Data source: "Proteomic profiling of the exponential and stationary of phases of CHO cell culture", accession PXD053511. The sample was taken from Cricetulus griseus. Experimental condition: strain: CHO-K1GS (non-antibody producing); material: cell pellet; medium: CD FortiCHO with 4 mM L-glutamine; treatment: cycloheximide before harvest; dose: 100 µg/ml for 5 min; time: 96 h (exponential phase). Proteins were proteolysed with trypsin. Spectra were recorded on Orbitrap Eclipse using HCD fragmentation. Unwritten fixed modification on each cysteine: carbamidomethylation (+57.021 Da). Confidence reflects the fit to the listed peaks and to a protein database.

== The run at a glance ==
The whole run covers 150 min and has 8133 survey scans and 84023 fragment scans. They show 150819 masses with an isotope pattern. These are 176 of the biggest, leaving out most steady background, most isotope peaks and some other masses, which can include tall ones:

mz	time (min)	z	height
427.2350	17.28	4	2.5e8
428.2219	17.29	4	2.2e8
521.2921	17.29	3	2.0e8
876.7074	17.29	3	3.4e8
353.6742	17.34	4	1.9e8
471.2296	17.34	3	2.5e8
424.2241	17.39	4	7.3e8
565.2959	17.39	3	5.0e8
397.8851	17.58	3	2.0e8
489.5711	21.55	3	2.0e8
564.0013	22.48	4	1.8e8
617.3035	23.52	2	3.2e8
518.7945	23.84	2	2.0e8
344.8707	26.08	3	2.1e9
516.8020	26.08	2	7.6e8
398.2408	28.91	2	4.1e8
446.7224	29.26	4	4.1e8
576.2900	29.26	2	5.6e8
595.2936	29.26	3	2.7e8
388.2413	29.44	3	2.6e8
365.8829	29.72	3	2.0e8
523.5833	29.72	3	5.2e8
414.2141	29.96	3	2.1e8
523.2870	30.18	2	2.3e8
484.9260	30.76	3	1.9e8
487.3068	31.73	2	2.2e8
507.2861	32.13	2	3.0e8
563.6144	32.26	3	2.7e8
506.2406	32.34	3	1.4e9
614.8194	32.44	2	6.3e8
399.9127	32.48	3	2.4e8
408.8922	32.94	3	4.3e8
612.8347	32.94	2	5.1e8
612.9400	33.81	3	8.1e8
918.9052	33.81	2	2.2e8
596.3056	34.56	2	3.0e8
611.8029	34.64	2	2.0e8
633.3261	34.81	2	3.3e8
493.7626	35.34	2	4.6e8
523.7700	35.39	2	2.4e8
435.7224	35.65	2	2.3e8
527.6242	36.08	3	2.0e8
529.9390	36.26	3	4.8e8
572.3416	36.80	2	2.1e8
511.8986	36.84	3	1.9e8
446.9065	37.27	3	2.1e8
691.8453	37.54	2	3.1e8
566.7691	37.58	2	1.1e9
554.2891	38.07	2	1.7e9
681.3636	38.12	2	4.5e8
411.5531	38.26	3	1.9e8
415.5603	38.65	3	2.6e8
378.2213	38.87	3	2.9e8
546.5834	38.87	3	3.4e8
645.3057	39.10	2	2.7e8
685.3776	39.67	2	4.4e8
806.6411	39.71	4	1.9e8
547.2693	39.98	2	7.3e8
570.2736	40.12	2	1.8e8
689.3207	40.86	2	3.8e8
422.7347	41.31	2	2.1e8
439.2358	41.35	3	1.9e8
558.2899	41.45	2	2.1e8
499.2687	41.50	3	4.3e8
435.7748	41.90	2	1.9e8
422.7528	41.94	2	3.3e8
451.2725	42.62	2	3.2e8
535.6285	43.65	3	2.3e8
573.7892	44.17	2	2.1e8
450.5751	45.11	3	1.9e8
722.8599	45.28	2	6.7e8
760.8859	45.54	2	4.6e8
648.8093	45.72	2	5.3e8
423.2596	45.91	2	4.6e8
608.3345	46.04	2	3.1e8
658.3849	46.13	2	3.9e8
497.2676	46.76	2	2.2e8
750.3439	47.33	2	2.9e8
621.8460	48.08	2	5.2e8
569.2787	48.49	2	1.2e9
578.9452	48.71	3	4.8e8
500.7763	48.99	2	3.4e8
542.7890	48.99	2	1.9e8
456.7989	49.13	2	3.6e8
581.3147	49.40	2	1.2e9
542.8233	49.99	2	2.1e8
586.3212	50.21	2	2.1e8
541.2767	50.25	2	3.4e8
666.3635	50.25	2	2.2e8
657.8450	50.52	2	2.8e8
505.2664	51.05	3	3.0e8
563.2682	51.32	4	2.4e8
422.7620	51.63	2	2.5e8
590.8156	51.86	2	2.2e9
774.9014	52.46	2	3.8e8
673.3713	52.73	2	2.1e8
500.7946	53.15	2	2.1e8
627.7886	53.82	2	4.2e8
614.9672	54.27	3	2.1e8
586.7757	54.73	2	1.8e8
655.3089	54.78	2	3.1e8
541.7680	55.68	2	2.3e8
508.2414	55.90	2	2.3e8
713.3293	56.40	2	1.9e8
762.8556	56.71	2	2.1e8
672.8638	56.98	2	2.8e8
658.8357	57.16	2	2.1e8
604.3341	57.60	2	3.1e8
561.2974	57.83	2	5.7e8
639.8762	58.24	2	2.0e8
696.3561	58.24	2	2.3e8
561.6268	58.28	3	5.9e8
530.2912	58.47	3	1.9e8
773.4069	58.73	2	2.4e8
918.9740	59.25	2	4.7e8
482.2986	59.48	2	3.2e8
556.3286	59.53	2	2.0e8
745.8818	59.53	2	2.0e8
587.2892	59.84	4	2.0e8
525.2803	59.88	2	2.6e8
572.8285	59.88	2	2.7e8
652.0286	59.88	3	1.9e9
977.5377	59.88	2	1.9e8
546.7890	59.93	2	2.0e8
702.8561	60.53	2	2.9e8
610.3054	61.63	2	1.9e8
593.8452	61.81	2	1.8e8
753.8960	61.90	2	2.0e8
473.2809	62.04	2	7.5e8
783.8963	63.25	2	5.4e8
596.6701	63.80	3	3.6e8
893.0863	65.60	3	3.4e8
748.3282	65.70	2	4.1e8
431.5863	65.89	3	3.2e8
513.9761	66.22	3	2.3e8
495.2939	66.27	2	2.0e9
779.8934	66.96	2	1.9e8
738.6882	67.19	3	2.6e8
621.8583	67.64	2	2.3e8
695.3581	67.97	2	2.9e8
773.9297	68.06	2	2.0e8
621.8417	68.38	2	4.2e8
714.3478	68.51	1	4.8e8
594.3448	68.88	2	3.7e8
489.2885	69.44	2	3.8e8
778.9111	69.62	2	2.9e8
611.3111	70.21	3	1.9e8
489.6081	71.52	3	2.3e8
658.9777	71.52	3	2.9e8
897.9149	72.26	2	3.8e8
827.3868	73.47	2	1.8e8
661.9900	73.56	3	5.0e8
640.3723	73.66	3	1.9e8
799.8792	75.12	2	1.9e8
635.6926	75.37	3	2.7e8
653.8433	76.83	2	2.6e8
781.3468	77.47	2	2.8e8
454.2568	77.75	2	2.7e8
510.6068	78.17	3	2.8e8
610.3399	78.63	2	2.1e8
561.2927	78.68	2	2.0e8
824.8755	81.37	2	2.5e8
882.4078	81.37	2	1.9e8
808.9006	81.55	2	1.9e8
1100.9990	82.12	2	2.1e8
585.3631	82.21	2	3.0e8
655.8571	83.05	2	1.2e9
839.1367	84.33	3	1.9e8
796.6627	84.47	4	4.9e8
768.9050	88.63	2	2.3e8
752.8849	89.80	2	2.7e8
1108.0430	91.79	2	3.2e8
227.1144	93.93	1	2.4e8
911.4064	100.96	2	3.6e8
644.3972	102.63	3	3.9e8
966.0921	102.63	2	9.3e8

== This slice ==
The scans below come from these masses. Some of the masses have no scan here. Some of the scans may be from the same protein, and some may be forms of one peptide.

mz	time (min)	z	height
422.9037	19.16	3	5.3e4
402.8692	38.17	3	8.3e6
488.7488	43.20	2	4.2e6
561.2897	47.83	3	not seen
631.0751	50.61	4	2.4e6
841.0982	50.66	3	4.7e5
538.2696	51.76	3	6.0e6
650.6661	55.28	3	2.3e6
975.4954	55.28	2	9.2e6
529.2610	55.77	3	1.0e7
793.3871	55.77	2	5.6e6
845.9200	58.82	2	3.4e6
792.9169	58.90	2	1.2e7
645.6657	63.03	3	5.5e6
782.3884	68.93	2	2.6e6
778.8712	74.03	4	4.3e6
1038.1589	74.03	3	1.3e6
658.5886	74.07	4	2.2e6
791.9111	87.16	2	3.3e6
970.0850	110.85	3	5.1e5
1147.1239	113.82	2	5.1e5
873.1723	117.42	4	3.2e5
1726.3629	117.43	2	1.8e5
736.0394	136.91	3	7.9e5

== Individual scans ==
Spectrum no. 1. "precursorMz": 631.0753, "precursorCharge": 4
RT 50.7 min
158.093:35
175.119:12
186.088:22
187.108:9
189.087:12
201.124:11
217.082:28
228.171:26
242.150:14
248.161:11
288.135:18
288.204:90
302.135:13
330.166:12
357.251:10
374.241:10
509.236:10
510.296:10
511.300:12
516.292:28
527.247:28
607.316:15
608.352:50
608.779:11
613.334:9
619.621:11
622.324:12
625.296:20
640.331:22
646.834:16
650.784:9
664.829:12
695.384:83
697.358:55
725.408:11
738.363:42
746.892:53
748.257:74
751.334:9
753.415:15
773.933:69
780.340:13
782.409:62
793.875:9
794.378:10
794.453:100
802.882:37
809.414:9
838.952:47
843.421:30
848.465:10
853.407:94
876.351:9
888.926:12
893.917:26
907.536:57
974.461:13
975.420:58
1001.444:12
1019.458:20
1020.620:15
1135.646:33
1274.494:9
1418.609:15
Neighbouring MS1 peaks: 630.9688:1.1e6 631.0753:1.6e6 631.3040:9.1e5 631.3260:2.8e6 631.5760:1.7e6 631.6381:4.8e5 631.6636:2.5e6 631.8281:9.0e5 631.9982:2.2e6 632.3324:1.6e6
Assignment: VKPSNSSCDPGASVDIIVSPHGGLK [secure, 99%]
Source protein: Motile sperm domain-containing protein 2 isoform X2 (Mospd2, A0A9J7K2I2)
Peak assignments: b2 = 228.171, int SVD = 302.135, y4 = 374.241, y5 = 511.300, y16^3 = 516.292, int PGASVD = 527.247, y6 = 608.352, b6 = 613.334, y7 = 695.384, y15^2 = 725.408, b15^2 = 751.334, y16^2 = 773.933, y8 = 794.453, y9 = 907.536, b9 = 975.420, y10 = 1020.620, y11 = 1135.646

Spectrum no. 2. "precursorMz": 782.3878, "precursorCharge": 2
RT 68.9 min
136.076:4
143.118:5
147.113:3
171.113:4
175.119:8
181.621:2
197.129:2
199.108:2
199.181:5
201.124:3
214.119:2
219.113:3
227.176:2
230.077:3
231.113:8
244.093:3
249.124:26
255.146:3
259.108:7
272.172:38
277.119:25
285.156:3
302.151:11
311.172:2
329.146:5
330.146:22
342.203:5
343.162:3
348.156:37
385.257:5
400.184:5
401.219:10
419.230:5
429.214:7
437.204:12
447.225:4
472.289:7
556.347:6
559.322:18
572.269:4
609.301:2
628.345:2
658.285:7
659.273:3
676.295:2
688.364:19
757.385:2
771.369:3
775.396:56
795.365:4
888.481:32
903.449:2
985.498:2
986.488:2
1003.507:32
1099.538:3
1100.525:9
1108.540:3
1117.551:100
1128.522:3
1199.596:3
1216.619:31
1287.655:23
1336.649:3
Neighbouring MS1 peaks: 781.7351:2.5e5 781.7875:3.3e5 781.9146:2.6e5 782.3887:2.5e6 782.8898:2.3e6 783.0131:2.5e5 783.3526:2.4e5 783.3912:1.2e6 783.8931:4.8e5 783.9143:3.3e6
Assignment: EFAVNDLSESSIPR [secure, 99%]
Source protein: Motile sperm domain-containing protein 2 isoform X2 (Mospd2, A0A9J7K2I2)
Peak assignments: int AV-28 = 143.118, int AV = 171.113, y1 = 175.119, int LS = 201.124, int VN = 214.119, int FA = 219.113, int ND = 230.077, a2 = 249.124, y2-17 = 255.146, b2-18 = 259.108, y2 = 272.172, b2 = 277.119, int AVN = 285.156, int VND = 329.146, b3-18 = 330.146, int NDL = 343.162, b3 = 348.156, y3 = 385.257, int AVND = 400.184, a4 = 419.230, b4-18 = 429.214, b4 = 447.225, y4 = 472.289, y5 = 559.322, b6-18 = 658.285, b6-17 = 659.273, b6 = 676.295, y6 = 688.364, y7-18 = 757.385, b7-18 = 771.369, y7 = 775.396, y8 = 888.481, y9-18 = 985.498, y9-17 = 986.488, y9 = 1003.507, y10-18 = 1099.538, y10-17 = 1100.525, y10 = 1117.551, y11-17 = 1199.596, y11 = 1216.619, y12 = 1287.655

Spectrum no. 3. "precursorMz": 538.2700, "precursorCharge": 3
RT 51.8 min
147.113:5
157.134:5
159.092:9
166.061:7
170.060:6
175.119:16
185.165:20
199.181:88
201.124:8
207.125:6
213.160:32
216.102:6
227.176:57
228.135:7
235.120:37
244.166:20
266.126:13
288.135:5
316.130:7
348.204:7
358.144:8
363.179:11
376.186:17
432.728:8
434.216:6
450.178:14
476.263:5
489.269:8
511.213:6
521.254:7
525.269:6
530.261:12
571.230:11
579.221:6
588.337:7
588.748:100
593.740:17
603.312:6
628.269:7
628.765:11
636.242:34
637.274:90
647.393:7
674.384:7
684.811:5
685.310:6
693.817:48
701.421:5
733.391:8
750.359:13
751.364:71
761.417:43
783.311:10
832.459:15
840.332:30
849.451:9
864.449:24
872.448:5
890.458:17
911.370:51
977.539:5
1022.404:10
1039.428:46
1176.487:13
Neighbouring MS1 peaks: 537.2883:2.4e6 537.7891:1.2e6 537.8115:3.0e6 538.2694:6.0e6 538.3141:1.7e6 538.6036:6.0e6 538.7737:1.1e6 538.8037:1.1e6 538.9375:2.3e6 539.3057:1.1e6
Assignment: LLLPHQAGFGECDR [secure, 99%]
Source protein: Endonuclease domain containing 1 (Endod1, A0A061I7Y2)
Peak assignments: y1 = 175.119, a2 = 199.181, int PH-28 = 207.125, b2 = 227.176, int PH = 235.120, int HQ = 266.126, int LPH = 348.204, int PHQ = 363.179, int PHQA = 434.216, y3 = 450.178, int LPHQ = 476.263, y9-18^2 = 511.213, y4 = 579.221, y10^2 = 588.748, y11-18^2 = 628.269, y11-17^2 = 628.765, y5 = 636.242, y11^2 = 637.274, y12-18^2 = 684.811, y12-18^2+i = 685.310, y12^2 = 693.817, y13^2 = 750.359, y6 = 783.311, y7 = 840.332, y8 = 911.370, y9-17 = 1022.404, y9 = 1039.428, y10 = 1176.487

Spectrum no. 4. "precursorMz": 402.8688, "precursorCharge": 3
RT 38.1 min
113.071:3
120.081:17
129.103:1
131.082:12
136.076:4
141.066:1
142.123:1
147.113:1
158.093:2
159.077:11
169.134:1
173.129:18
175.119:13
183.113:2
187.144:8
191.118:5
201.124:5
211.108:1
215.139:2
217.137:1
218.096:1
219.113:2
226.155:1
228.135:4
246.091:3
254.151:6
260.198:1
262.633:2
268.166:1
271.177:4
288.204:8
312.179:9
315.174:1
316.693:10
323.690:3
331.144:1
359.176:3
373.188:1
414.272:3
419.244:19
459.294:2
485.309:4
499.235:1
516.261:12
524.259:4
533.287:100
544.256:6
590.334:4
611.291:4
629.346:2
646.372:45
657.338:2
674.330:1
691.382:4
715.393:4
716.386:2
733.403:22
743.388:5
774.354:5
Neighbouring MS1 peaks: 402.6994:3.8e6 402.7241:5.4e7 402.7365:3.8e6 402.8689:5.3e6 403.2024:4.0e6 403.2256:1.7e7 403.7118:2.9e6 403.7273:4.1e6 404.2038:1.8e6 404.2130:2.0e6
Assignment: FATLYSPDHR [secure, 99%]
Source protein: Endonuclease domain containing 1 (Endod1, A0A061I7Y2)
Peak assignments: F immonium = 120.081, Y immonium = 136.076, y1-17 = 158.093, y1 = 175.119, a2 = 191.118, b2 = 219.113, y4^2 = 262.633, y2 = 312.179, y4 = 524.259, y5 = 611.291, y6 = 774.354
Further peaks fit a co-eluting peptide: ASINMLR (2+), giving b2 = 159.077, y2 = 288.204, y3 = 419.244, y4 = 533.287, y5 = 646.372, y6 = 733.403

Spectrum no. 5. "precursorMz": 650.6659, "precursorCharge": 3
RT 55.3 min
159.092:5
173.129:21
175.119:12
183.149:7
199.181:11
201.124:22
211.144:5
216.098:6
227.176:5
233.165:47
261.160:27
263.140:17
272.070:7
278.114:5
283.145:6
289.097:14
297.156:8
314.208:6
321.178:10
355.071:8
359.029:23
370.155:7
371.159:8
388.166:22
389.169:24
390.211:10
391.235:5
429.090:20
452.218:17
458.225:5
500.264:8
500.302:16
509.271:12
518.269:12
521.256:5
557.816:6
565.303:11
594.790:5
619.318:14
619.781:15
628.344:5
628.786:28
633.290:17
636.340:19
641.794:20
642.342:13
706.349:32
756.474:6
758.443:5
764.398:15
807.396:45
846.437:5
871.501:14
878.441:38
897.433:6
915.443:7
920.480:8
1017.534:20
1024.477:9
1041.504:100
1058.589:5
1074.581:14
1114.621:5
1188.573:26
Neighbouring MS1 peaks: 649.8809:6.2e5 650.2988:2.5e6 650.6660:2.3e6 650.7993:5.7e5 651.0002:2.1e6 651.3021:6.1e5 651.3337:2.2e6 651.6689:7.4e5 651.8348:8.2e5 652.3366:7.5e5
Assignment: SLLSQESTSPLTSTQSQR [secure, 99%]
Source protein: Endonuclease domain containing 1 (Endod1, A0A061I7Y2)
Peak assignments: a2 = 173.129, y1 = 175.119, b2 = 201.124, b3 = 314.208, y3 = 390.211, int LSQE = 458.225, y9^2 = 509.271, y4 = 518.269, y5 = 619.318, y6 = 706.349, y7 = 807.396, b9-18 = 915.443, y8 = 920.480, y9 = 1017.534
Further peaks fit a co-eluting peptide: IFYNQAIMSSK (2+), giving b2 = 261.160, y3 = 321.178, y4 = 452.218, y5 = 565.303, y6 = 636.340, y7 = 764.398, y8 = 878.441, y9 = 1041.504, y10 = 1188.573

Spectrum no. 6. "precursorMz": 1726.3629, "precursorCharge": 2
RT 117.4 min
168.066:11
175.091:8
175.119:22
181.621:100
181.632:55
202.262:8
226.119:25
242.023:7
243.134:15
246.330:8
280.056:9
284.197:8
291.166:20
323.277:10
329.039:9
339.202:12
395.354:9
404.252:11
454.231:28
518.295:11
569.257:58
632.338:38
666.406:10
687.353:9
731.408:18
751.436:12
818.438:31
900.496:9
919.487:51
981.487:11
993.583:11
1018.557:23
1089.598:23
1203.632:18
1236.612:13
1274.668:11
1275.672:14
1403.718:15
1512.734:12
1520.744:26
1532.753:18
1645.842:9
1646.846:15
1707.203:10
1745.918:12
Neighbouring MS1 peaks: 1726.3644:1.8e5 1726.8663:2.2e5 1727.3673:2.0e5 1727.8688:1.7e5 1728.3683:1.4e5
Assignment: GLLEPQIDDPGSNLEEVIEEANAVTSVNNLGSK [secure, 99%]
Source protein: Endonuclease domain containing 1 (Endod1, A0A061I7Y2)
Peak assignments: b3 = 284.197, y3 = 291.166, int PQI = 339.202, y4 = 404.252, int PQID = 454.231, y5 = 518.295, int PQIDD = 569.257, y6 = 632.338, y7 = 731.408, b7 = 751.436, y8 = 818.438, y9 = 919.487, b9 = 981.487, y10 = 1018.557, y11 = 1089.598, y12 = 1203.632, y13 = 1274.668, y13+i = 1275.672, y14 = 1403.718, y15 = 1532.753, y16 = 1645.842, y16+i = 1646.846

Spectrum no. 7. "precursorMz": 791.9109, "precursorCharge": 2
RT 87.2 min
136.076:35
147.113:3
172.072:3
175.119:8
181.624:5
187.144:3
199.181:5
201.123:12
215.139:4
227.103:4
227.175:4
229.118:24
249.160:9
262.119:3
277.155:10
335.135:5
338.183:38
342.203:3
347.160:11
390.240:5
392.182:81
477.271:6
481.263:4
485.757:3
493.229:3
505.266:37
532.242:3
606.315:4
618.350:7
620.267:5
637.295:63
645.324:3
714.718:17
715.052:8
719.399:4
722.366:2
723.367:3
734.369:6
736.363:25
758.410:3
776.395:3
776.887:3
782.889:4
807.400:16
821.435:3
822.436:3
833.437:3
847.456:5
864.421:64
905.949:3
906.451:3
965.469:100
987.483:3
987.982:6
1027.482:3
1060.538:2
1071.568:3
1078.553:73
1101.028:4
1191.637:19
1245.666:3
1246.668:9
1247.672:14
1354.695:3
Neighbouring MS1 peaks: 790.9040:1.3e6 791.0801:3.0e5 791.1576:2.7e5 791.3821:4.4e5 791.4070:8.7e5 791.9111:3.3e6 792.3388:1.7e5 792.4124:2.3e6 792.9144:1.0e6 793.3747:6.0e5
Assignment: DLYIITGAVPSDYR [secure, 99%]
Source protein: Endonuclease domain containing 1 (Endod1, A0A061I7Y2)
Peak assignments: Y immonium = 136.076, y1 = 175.119, int IT-28 = 187.144, int II-28 = 199.181, a2 = 201.123, int IT = 215.139, int II = 227.175, b2 = 229.118, int LY-28 = 249.160, int LY = 277.155, y2 = 338.183, int LYI = 390.240, b3 = 392.182, a4 = 477.271, b4 = 505.266, b5 = 618.350, y5-17 = 620.267, y5 = 637.295, b6 = 719.399, y6 = 736.363, b7-18 = 758.410, y7 = 807.400, b8 = 847.456, y8 = 864.421, y9 = 965.469, y10-18 = 1060.538, y10 = 1078.553, y11 = 1191.637, y12 = 1354.695

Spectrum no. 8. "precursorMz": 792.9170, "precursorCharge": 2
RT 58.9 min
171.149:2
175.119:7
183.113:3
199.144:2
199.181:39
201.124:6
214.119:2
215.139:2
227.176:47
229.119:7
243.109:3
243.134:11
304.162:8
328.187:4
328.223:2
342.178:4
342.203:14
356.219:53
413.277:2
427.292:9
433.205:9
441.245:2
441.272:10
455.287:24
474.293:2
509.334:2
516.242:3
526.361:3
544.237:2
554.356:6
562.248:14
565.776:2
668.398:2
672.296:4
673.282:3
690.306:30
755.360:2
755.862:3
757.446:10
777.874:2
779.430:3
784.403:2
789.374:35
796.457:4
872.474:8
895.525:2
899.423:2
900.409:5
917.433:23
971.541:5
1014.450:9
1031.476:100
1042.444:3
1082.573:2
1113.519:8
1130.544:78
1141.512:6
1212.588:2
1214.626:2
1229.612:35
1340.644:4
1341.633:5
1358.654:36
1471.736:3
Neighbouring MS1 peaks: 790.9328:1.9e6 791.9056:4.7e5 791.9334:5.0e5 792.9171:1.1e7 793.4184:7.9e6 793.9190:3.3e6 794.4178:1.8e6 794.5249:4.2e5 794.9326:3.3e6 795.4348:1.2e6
Assignment: ILEVVNQVQEEER [secure, 99%]
Source protein: Endonuclease domain containing 1 (Endod1, A0A061I7Y2)
Peak assignments: int VV-28 = 171.149, y1 = 175.119, int VV = 199.144, a2 = 199.181, int EV-28 = 201.124, int VN = 214.119, int LE-28 = 215.139, b2 = 227.176, int EV = 229.119, int NQ = 243.109, int LE = 243.134, y2 = 304.162, int EVV = 328.187, a3 = 328.223, int VNQ = 342.178, int LEV = 342.203, b3 = 356.219, a4 = 427.292, y3 = 433.205, int VVNQ = 441.245, int LEVV = 441.272, b4 = 455.287, y8^2 = 516.242, a5 = 526.361, y4-18 = 544.237, b5 = 554.356, y4 = 562.248, y9^2 = 565.776, b6 = 668.398, y5-18 = 672.296, y5-17 = 673.282, y5 = 690.306, b7-17 = 779.430, prec-17^2 = 784.403, y6 = 789.374, b7 = 796.457, b8 = 895.525, y7-18 = 899.423, y7-17 = 900.409, y7 = 917.433, y8-17 = 1014.450, y8 = 1031.476, y9-17 = 1113.519, y9 = 1130.544, y10-17 = 1212.588, y10 = 1229.612, y11-18 = 1340.644, y11-17 = 1341.633, y11 = 1358.654, y12 = 1471.736

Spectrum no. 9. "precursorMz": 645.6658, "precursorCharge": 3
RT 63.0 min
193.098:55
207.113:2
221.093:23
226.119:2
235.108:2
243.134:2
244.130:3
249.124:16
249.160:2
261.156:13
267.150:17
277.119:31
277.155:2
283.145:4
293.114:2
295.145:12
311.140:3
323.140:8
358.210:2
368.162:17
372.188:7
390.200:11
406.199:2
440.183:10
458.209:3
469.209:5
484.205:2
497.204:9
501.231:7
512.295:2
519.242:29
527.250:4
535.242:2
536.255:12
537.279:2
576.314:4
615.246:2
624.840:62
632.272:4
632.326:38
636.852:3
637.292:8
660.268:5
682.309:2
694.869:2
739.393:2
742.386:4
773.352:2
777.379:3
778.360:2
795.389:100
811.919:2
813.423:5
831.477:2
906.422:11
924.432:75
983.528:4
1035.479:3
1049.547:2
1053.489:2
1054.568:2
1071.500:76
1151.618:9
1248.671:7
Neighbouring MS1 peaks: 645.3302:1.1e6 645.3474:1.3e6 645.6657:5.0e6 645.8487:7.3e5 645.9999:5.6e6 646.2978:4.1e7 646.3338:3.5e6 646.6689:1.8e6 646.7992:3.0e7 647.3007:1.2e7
Assignment: FFYAGTPPAGLATETHVR [secure, 99%]
Source protein: Endonuclease domain containing 1 (Endod1, A0A061I7Y2)
Peak assignments: a2 = 267.150, b2 = 295.145, b3 = 458.209, y4 = 512.295, y11^2 = 576.314, y12^2 = 624.840, y14-18^2 = 694.869, y15^2 = 739.393, y6 = 742.386, y16-18^2 = 811.919, y7 = 813.423, y9 = 983.528, y10 = 1054.568, y11 = 1151.618, y12 = 1248.671
Further peaks fit a co-eluting peptide: GYFEYIEENK (2+), giving b2 = 221.093, y2 = 261.156, b3 = 368.162, y3 = 390.200, b4 = 497.204, y4 = 519.242, y5 = 632.326, b5 = 660.268, b6 = 773.352, y6 = 795.389, y7 = 924.432, y8 = 1071.500

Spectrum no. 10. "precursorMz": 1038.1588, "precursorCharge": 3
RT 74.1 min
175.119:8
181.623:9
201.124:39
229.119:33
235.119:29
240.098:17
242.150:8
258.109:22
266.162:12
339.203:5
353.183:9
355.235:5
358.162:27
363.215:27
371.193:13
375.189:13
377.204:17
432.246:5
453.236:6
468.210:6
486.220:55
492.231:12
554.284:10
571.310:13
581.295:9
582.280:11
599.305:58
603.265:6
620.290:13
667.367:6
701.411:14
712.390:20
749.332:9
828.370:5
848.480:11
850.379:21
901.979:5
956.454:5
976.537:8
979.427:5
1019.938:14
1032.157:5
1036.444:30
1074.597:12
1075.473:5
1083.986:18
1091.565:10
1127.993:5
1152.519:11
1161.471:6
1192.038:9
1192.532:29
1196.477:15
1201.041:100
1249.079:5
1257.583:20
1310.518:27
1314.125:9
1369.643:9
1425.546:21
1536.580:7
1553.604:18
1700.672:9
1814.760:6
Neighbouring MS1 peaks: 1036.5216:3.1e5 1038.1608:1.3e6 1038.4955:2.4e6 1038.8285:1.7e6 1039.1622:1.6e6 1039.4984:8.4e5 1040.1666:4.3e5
Assignment: DLEQLLPHKPQLFQDNCGETEQDTEK [secure, 99%]
Source protein: Endonuclease domain containing 1 (Endod1, A0A061I7Y2)
Peak assignments: a2 = 201.124, b2 = 229.119, int PH = 235.119, int EQ-18 = 240.098, int QL = 242.150, int EQ = 258.109, int HK = 266.162, int PQL = 339.203, int LEQ-18 = 353.183, int QLL = 355.235, b3 = 358.162, int PHK = 363.215, int LEQ = 371.193, y3 = 377.204, b4-18 = 468.210, b4 = 486.220, y4 = 492.231, a5 = 571.310, b5-18 = 581.295, b5-17 = 582.280, b5 = 599.305, y5-17 = 603.265, y5 = 620.290, int PHKPQL = 701.411, b6 = 712.390, y6 = 749.332, y7 = 850.379, b15^2 = 901.979, y8 = 979.427, y17^2 = 1019.938, prec-18^3 = 1032.157, y9 = 1036.444, b9 = 1074.597, y18-17^2 = 1075.473, y18^2 = 1083.986, y19^2 = 1152.519, y20-18^2 = 1192.038, y20-17^2 = 1192.532, y10 = 1196.477, y20^2 = 1201.041, y21-17^2 = 1249.079, y21^2 = 1257.583, y11 = 1310.518, y22^2 = 1314.125, y23-17^2 = 1369.643, y12 = 1425.546, y13-17 = 1536.580, y13 = 1553.604, y14 = 1700.672

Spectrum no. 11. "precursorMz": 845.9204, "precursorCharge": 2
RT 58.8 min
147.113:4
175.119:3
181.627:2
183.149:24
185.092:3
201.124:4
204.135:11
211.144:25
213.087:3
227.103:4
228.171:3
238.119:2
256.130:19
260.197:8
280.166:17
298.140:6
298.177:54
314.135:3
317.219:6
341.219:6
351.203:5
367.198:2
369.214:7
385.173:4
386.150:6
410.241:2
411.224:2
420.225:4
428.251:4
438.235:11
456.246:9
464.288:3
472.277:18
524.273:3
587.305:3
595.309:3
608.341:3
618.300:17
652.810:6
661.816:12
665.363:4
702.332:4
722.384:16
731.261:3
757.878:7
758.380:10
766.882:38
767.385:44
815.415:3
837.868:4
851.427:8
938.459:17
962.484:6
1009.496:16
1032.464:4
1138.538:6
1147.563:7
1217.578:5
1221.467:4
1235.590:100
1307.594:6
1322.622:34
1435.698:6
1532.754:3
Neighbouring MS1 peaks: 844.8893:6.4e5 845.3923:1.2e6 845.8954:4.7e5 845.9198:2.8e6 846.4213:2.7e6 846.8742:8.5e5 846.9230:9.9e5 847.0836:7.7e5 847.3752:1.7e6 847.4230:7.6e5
Assignment: SAPLSPEASEGGGSFLGK [secure, 99%]
Source protein: Endonuclease domain containing 1 (Endod1, A0A061I7Y2)
Peak assignments: y1 = 147.113, int PL-28 = 183.149, int SP = 185.092, int LS = 201.124, y2 = 204.135, int PL = 211.144, int PE = 227.103, b3-18 = 238.119, b3 = 256.130, int PLS-18 = 280.166, int PEA = 298.140, int PLS = 298.177, int SPE = 314.135, y3 = 317.219, a4 = 341.219, b4-18 = 351.203, b4 = 369.214, int SPEA = 385.173, a5 = 428.251, b5-18 = 438.235, b5 = 456.246, y4 = 464.288, int PLSPE = 524.273, int PLSPEA = 595.309, y6 = 608.341, y13^2 = 618.300, y14-18^2 = 652.810, y14^2 = 661.816, y7 = 665.363, y8 = 722.384, y16-18^2 = 757.878, y16-18^2+i = 758.380, y16^2 = 766.882, y16^2+i = 767.385, y9 = 851.427, y10 = 938.459, y11 = 1009.496, y12 = 1138.538, y13-18 = 1217.578, y13 = 1235.590, y14 = 1322.622, y15 = 1435.698, y16 = 1532.754
Further peaks fit a co-eluting peptide: CPQCGQFLDDPDLK (2+), giving y2 = 260.197, b3 = 386.150, y4 = 472.277, y5 = 587.305, y6 = 702.332, b6 = 731.261, y7 = 815.415, y8 = 962.484, y10 = 1147.563, b10 = 1221.467, y11 = 1307.594

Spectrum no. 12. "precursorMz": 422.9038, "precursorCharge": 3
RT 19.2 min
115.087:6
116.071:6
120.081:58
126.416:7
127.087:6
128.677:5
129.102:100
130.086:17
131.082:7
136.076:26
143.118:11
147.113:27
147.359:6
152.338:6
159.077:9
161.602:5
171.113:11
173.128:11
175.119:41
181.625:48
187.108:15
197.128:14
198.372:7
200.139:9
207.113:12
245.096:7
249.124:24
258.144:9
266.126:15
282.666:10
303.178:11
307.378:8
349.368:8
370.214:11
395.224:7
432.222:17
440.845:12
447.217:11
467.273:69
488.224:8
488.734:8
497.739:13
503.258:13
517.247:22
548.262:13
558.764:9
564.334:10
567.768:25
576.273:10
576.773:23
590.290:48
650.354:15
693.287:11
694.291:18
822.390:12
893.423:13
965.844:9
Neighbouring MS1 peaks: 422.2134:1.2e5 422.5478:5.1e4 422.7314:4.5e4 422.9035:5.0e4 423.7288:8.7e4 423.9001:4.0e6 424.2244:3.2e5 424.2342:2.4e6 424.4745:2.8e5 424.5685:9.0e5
Assignment: AARPAPLSAEQR [secure, 99%]
Source protein: Endonuclease domain containing 1 (Endod1, A0A061I7Y2)
Peak assignments: a2 = 115.087, y1 = 175.119, b6^2 = 282.666, y2 = 303.178, y3 = 432.222, b5 = 467.273, y4 = 503.258, y5 = 590.290

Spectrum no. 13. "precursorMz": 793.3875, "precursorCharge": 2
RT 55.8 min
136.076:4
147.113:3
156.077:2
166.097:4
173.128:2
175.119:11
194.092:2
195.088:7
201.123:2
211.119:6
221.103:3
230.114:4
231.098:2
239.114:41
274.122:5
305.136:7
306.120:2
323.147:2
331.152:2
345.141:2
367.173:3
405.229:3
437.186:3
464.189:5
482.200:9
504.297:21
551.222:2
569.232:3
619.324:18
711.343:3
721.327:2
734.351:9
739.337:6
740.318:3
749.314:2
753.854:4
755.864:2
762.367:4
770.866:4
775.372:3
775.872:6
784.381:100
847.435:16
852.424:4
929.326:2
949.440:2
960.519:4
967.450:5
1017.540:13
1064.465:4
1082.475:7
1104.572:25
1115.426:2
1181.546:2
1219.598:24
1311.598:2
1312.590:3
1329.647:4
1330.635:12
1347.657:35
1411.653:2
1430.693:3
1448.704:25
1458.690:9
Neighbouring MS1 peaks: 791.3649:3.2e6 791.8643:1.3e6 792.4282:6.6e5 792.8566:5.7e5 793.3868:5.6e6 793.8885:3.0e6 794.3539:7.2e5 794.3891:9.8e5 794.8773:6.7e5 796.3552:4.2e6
Assignment: HTQDSGIIDDVMVR [secure, 99%]
Source protein: Endonuclease domain containing 1 (Endod1, A0A061I7Y2)
Peak assignments: y1 = 175.119, a2 = 211.119, b2-18 = 221.103, int TQ = 230.114, b2 = 239.114, int TQD = 345.141, b3 = 367.173, y3 = 405.229, b4-18 = 464.189, b4 = 482.200, y4 = 504.297, b5-18 = 551.222, b5 = 569.232, y5 = 619.324, a7 = 711.343, b7-18 = 721.327, y6 = 734.351, b7 = 739.337, prec-18^2 = 784.381, y7 = 847.435, b8 = 852.424, b9-18 = 949.440, y8 = 960.519, b9 = 967.450, y9 = 1017.540, b10-18 = 1064.465, b10 = 1082.475, y10 = 1104.572, b11 = 1181.546, y11 = 1219.598, b12 = 1312.590, y12-18 = 1329.647, y12-17 = 1330.635, y12 = 1347.657, b13 = 1411.653, y13-18 = 1430.693, y13 = 1448.704

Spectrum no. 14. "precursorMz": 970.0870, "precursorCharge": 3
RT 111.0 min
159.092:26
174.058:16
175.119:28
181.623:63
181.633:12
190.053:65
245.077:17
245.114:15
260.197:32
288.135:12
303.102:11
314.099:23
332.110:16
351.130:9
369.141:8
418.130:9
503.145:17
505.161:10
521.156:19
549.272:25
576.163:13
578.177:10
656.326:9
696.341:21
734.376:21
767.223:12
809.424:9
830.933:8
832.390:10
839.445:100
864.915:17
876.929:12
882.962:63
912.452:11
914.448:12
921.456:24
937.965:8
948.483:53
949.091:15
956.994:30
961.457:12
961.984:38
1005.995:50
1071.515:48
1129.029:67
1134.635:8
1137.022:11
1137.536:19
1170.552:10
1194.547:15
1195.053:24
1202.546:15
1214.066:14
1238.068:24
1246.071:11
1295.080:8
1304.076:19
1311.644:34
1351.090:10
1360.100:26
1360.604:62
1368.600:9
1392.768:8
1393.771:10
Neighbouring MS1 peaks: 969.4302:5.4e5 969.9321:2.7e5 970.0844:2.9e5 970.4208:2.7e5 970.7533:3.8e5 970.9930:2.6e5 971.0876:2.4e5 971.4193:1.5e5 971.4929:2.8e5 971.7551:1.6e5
Assignment: unidentified

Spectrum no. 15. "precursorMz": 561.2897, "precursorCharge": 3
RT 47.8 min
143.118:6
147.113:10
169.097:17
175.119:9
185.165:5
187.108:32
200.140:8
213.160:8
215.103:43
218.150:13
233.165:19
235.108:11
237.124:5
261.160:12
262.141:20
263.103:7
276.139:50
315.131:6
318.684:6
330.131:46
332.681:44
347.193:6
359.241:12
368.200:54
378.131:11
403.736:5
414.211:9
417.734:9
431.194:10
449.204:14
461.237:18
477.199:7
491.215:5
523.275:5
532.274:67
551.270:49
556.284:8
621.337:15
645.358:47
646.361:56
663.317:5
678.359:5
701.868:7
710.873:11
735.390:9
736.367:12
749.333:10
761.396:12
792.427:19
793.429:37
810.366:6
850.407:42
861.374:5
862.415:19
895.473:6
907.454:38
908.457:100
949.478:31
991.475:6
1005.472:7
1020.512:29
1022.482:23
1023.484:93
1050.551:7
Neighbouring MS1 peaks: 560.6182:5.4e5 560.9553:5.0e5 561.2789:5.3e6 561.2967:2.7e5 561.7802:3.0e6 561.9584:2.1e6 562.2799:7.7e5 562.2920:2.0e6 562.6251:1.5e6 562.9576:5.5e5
Assignment: no confident match
Seems to contain ions of: RGEAHLAVNDFDLAR (3+), giving y1 = 175.119, y3 = 359.241, b4 = 414.211, b5 = 551.270, y5 = 621.337, b7 = 735.390, y6 = 736.367, y7 = 850.407, y8 = 949.478, y9 = 1020.512

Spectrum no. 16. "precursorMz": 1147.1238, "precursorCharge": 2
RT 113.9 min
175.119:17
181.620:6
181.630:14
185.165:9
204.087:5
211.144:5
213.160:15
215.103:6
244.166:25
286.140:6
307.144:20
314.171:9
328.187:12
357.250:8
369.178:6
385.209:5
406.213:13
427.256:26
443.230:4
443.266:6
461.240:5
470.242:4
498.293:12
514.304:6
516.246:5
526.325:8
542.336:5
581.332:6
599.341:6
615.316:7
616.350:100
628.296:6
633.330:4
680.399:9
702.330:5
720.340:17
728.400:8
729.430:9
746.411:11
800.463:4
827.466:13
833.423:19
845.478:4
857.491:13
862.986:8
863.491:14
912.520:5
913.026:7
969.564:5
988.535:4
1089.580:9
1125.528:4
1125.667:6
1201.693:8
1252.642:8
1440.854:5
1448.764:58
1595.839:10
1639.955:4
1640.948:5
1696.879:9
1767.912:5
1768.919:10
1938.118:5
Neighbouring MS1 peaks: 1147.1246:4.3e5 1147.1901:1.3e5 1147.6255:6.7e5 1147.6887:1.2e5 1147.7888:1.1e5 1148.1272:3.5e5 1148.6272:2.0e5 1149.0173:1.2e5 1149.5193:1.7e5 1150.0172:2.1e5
Assignment: VLVDVATFPVYTMGAIPIVCK [secure, 99%]
Source protein: Endonuclease domain containing 1 (Endod1, A0A061I7Y2)
Peak assignments: a2 = 185.165, int IP = 211.144, b2 = 213.160, int VD = 215.103, int DVA = 286.140, y2 = 307.144, int VDV = 314.171, int LVD = 328.187, int VDVA = 385.209, y3 = 406.213, b4 = 427.256, int PVYT = 461.240, int PIVC = 470.242, b5 = 526.325, y5 = 616.350, b7-18 = 680.399, y6 = 729.430, y7 = 800.463, b8-18 = 827.466, b8 = 845.478, y8 = 857.491, y9 = 988.535, y10 = 1089.580, y11 = 1252.642, y13 = 1448.764, y14 = 1595.839, y15 = 1696.879, y16 = 1767.912, y16+i = 1768.919

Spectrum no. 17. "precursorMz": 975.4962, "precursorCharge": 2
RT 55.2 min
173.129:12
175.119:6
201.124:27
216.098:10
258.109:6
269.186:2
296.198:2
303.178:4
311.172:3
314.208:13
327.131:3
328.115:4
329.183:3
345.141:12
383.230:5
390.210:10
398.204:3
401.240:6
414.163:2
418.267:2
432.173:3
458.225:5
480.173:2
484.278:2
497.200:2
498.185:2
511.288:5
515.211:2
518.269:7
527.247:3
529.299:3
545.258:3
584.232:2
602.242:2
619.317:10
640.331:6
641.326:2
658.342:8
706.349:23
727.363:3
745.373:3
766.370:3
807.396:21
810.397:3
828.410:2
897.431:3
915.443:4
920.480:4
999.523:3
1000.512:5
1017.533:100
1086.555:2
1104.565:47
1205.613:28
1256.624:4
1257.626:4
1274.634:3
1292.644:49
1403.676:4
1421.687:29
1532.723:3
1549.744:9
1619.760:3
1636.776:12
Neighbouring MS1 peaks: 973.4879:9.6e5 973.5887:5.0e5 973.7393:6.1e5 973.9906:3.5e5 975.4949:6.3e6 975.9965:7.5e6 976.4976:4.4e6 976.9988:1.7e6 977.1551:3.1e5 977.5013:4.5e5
Same neutral mass as scan 5, at another charge and at about the same time. The peaks in common include scan 5's y1, y3, y4, y5, y6, y7, y8 and y9.
Assignment: SLLSQESTSPLTSTQSQR [secure, 99%]
Source protein: Endonuclease domain containing 1 (Endod1, A0A061I7Y2)
Peak assignments: a2 = 173.129, y1 = 175.119, b2 = 201.124, int SQ = 216.098, int QE = 258.109, b3-18 = 296.198, y2 = 303.178, int LSQ-18 = 311.172, b3 = 314.208, int SQE-18 = 327.131, int LSQ = 329.183, int SQE = 345.141, b4-18 = 383.230, y3 = 390.210, b4 = 401.240, int SQES = 432.173, int LSQE = 458.225, b5-18 = 511.288, y4 = 518.269, b5 = 529.299, y5 = 619.317, b6-18 = 640.331, b6 = 658.342, y6 = 706.349, b7-18 = 727.363, b7 = 745.373, y14-18^2 = 766.370, y7 = 807.396, b8-18 = 828.410, b9-18 = 915.443, y8 = 920.480, y9-18 = 999.523, y9-17 = 1000.512, y9 = 1017.533, y10-18 = 1086.555, y10 = 1104.565, y11 = 1205.613, y12-18 = 1274.634, y12 = 1292.644, y13-18 = 1403.676, y13 = 1421.687, y14-17 = 1532.723, y14 = 1549.744, y15-17 = 1619.760, y15 = 1636.776

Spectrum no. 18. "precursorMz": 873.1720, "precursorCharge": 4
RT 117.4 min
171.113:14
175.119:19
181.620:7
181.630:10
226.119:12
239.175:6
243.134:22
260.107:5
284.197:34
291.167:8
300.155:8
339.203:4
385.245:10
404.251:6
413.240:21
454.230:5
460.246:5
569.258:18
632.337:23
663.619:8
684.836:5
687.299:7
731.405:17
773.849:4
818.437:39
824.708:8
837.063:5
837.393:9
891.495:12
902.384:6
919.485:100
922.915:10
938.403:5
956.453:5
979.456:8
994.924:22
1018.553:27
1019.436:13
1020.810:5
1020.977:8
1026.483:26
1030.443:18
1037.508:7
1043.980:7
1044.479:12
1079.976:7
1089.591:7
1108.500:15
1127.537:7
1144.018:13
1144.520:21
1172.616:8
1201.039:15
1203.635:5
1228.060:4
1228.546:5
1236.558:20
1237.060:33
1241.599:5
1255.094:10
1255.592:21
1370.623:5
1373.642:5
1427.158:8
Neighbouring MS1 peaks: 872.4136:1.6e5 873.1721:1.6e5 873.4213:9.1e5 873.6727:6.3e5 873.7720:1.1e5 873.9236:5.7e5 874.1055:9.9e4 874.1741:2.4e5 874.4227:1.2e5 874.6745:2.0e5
Assignment: GLLEPQIDDPGSNLEEVIEEANAVTSVNNLGSK plus a calcium ion in place of two protons (+37.947 Da), site not determined [uncertain, 40%] or anything else [uncertain, 60%]
Source protein: Endonuclease domain containing 1 (Endod1, A0A061I7Y2), if the peptide is right
Peak assignments: b2 = 171.113, b3 = 284.197, y3 = 291.167, int PQI = 339.203, a4 = 385.245, y4 = 404.251, b4 = 413.240, int PQID = 454.230, y9^2 = 460.246, int PQIDD = 569.258, y6 = 632.337, y7 = 731.405, y8 = 818.437, y9 = 919.485, y18^2 = 956.453, y10 = 1018.553, y19^2 = 1020.977, y11 = 1089.591, y12 = 1203.635, y24^2 = 1255.094, y24^2+i = 1255.592

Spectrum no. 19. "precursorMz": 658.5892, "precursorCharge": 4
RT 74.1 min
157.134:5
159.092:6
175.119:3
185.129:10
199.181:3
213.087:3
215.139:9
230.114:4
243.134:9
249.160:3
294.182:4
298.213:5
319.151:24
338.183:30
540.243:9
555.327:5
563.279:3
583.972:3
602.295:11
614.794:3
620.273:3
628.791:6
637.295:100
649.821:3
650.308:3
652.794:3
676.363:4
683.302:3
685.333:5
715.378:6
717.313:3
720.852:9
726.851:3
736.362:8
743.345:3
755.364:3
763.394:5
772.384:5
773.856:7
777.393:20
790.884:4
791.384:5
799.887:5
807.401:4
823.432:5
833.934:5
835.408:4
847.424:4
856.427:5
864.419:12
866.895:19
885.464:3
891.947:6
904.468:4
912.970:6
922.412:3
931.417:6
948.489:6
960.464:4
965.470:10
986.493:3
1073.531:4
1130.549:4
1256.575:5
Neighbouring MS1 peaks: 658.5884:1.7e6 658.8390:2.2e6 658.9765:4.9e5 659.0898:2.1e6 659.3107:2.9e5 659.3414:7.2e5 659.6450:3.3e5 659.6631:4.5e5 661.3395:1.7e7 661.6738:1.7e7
Compared with scan 7, the neutral mass is about 1048.52 Da heavier. The peaks in common include that scan's y1, y2, y5, y6, y7 and y9.
Assignment: ALIPHCGDGKDLYIITGAVPSDYR [secure, 99%]
Source protein: Endonuclease domain containing 1 (Endod1, A0A061I7Y2)
Peak assignments: a2 = 157.134, y1 = 175.119, b2 = 185.129, int IT = 215.139, int TGA = 230.114, b3 = 298.213, y5^2 = 319.151, y2 = 338.183, y4 = 540.243, y5-17 = 620.273, y5 = 637.295, b13^2 = 720.852, y6 = 736.362, b14^2 = 777.393, y7 = 807.401, b15^2 = 833.934, b17^2 = 912.970, b18^2 = 948.489, y9 = 965.470

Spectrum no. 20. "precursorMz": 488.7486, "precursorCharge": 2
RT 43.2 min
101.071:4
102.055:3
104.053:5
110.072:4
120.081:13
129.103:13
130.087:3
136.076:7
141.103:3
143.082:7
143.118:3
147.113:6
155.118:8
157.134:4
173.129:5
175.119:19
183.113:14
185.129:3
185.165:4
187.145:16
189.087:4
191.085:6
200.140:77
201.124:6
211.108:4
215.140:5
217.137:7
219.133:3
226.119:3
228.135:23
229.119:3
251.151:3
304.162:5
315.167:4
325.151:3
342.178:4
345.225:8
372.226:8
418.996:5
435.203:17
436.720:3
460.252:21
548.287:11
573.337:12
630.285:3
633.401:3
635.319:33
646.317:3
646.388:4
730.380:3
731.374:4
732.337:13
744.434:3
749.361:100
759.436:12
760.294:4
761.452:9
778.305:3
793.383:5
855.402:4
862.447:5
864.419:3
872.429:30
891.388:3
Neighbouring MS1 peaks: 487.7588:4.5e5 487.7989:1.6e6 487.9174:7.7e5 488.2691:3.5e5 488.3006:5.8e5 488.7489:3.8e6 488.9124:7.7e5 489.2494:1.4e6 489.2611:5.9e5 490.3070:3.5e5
Assignment: NLNSLMER [secure, 99%]
Source protein: Endonuclease domain containing 1 (Endod1, A0A061I7Y2)
Peak assignments: E immonium = 102.055, M immonium = 104.053, int SL-28 = 173.129, y1 = 175.119, int SL-18 = 183.113, a2 = 200.140, int SL = 201.124, b2-17 = 211.108, b2 = 228.135, y2 = 304.162, int LNS = 315.167, b3-17 = 325.151, b3 = 342.178, y3 = 435.203, y4 = 548.287, y5 = 635.319, y6-17 = 732.337, y6 = 749.361, y7 = 862.447

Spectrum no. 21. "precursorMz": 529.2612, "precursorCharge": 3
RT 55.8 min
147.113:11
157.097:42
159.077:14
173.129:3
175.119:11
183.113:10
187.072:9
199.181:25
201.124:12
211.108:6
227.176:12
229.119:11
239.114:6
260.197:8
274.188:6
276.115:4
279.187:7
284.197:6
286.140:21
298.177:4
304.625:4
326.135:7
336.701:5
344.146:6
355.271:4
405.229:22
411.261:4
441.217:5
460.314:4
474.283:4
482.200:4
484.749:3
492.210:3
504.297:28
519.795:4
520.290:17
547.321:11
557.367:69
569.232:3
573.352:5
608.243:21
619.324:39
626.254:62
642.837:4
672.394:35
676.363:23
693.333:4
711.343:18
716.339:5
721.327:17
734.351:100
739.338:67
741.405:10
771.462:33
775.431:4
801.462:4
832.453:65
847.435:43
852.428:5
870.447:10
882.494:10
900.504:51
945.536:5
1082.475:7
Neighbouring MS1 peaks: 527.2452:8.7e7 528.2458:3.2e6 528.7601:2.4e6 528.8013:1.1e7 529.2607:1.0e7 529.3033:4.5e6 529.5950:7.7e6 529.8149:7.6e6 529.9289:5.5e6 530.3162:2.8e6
The same neutral mass as scan 13, at another charge and at about the same time. The peaks in common include that scan's b8, b10, y1, y3, y4, y5, y6 and y7.
Assignment: HTQDSGIIDDVMVR [secure, 99%]
Source protein: Endonuclease domain containing 1 (Endod1, A0A061I7Y2)
Peak assignments: y1 = 175.119, int II-28 = 199.181, int ID-28 = 201.124, int II = 227.176, int ID = 229.119, b2 = 239.114, y2 = 274.188, b5-18^2 = 276.115, int GII = 284.197, b6-18^2 = 304.625, int IDD = 344.146, y3 = 405.229, b4 = 482.200, y4 = 504.297, b5 = 569.232, b6-18 = 608.243, y5 = 619.324, b6 = 626.254, a7 = 711.343, y6-18 = 716.339, b7-18 = 721.327, y6 = 734.351, b7 = 739.338, y7 = 847.435, b8 = 852.428, b10 = 1082.475
Further peaks fit a co-eluting peptide: GVEVDPSLIK (2+), giving y1 = 147.113, b2 = 157.097, y2 = 260.197, b3 = 286.140, y4 = 460.314, y5 = 557.367, y6 = 672.394, y7 = 771.462, y8 = 900.504

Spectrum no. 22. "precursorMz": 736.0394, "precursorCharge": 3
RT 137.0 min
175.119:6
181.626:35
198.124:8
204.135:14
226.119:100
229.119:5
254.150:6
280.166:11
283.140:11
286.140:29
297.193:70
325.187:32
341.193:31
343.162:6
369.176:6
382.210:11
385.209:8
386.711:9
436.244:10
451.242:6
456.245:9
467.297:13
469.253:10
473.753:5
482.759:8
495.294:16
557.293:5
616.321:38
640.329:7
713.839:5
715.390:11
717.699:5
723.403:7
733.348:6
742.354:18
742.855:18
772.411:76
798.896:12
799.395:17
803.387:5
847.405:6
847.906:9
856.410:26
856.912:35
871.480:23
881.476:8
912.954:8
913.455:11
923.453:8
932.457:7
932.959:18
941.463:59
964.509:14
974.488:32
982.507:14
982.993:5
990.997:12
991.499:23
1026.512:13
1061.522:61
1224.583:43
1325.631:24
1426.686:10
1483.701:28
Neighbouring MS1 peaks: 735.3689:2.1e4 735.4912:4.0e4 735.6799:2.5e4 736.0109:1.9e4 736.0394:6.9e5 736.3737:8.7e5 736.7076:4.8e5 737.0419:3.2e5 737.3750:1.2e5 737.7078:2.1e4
Assignment: none found

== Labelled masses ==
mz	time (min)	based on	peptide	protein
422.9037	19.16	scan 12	AARPAPLSAEQR	Endod1
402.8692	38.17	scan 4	FATLYSPDHR	Endod1
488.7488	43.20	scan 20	NLNSLMER	Endod1
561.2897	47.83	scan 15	unknown	-
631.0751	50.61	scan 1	VKPSNSSCDPGASVDIIVSPHGGLK	Mospd2
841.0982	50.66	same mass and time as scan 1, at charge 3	VKPSNSSCDPGASVDIIVSPHGGLK	Mospd2
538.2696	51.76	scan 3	LLLPHQAGFGECDR	Endod1
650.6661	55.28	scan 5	SLLSQESTSPLTSTQSQR	Endod1
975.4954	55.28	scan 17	SLLSQESTSPLTSTQSQR	Endod1
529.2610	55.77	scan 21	HTQDSGIIDDVMVR	Endod1
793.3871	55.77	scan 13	HTQDSGIIDDVMVR	Endod1
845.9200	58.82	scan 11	SAPLSPEASEGGGSFLGK	Endod1
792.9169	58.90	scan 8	ILEVVNQVQEEER	Endod1
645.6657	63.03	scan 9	FFYAGTPPAGLATETHVR	Endod1
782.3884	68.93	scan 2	EFAVNDLSESSIPR	Mospd2
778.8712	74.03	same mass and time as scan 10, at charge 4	DLEQLLPHKPQLFQDNCGETEQDTEK	Endod1
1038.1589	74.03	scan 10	DLEQLLPHKPQLFQDNCGETEQDTEK	Endod1
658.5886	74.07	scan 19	ALIPHCGDGKDLYIITGAVPSDYR	Endod1
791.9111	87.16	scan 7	DLYIITGAVPSDYR	Endod1
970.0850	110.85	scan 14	unknown	-
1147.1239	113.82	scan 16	VLVDVATFPVYTMGAIPIVCK	Endod1
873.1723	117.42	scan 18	GLLEPQIDDPGSNLEEVIEEANAVTSVNNLGSK and a calcium ion in place of two protons (+37.947 Da), position not fixed by the fragments (only a guess)	Endod1, if the peptide is right
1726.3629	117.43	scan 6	GLLEPQIDDPGSNLEEVIEEANAVTSVNNLGSK	Endod1
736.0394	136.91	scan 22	unknown	-

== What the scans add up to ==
- Scans 1 and 2: 2 peptides of Motile sperm domain-containing protein 2 isoform X2 (Mospd2, A0A9J7K2I2). These scans cover residues 74-87 and 374-398 of its 518 residues.
- Scans 3, 4, 5, 6, 7, 8, 9, 10, 11, 12, 13, 16, 17, 19, 20 and 21: 14 peptides of Endonuclease domain containing 1 (Endod1, A0A061I7Y2). These scans cover residues 23-54, 65-74, 83-127, 177-208, 239-278, 282-330 and 433-453 of its 500 residues. Scan 18 may belong here too.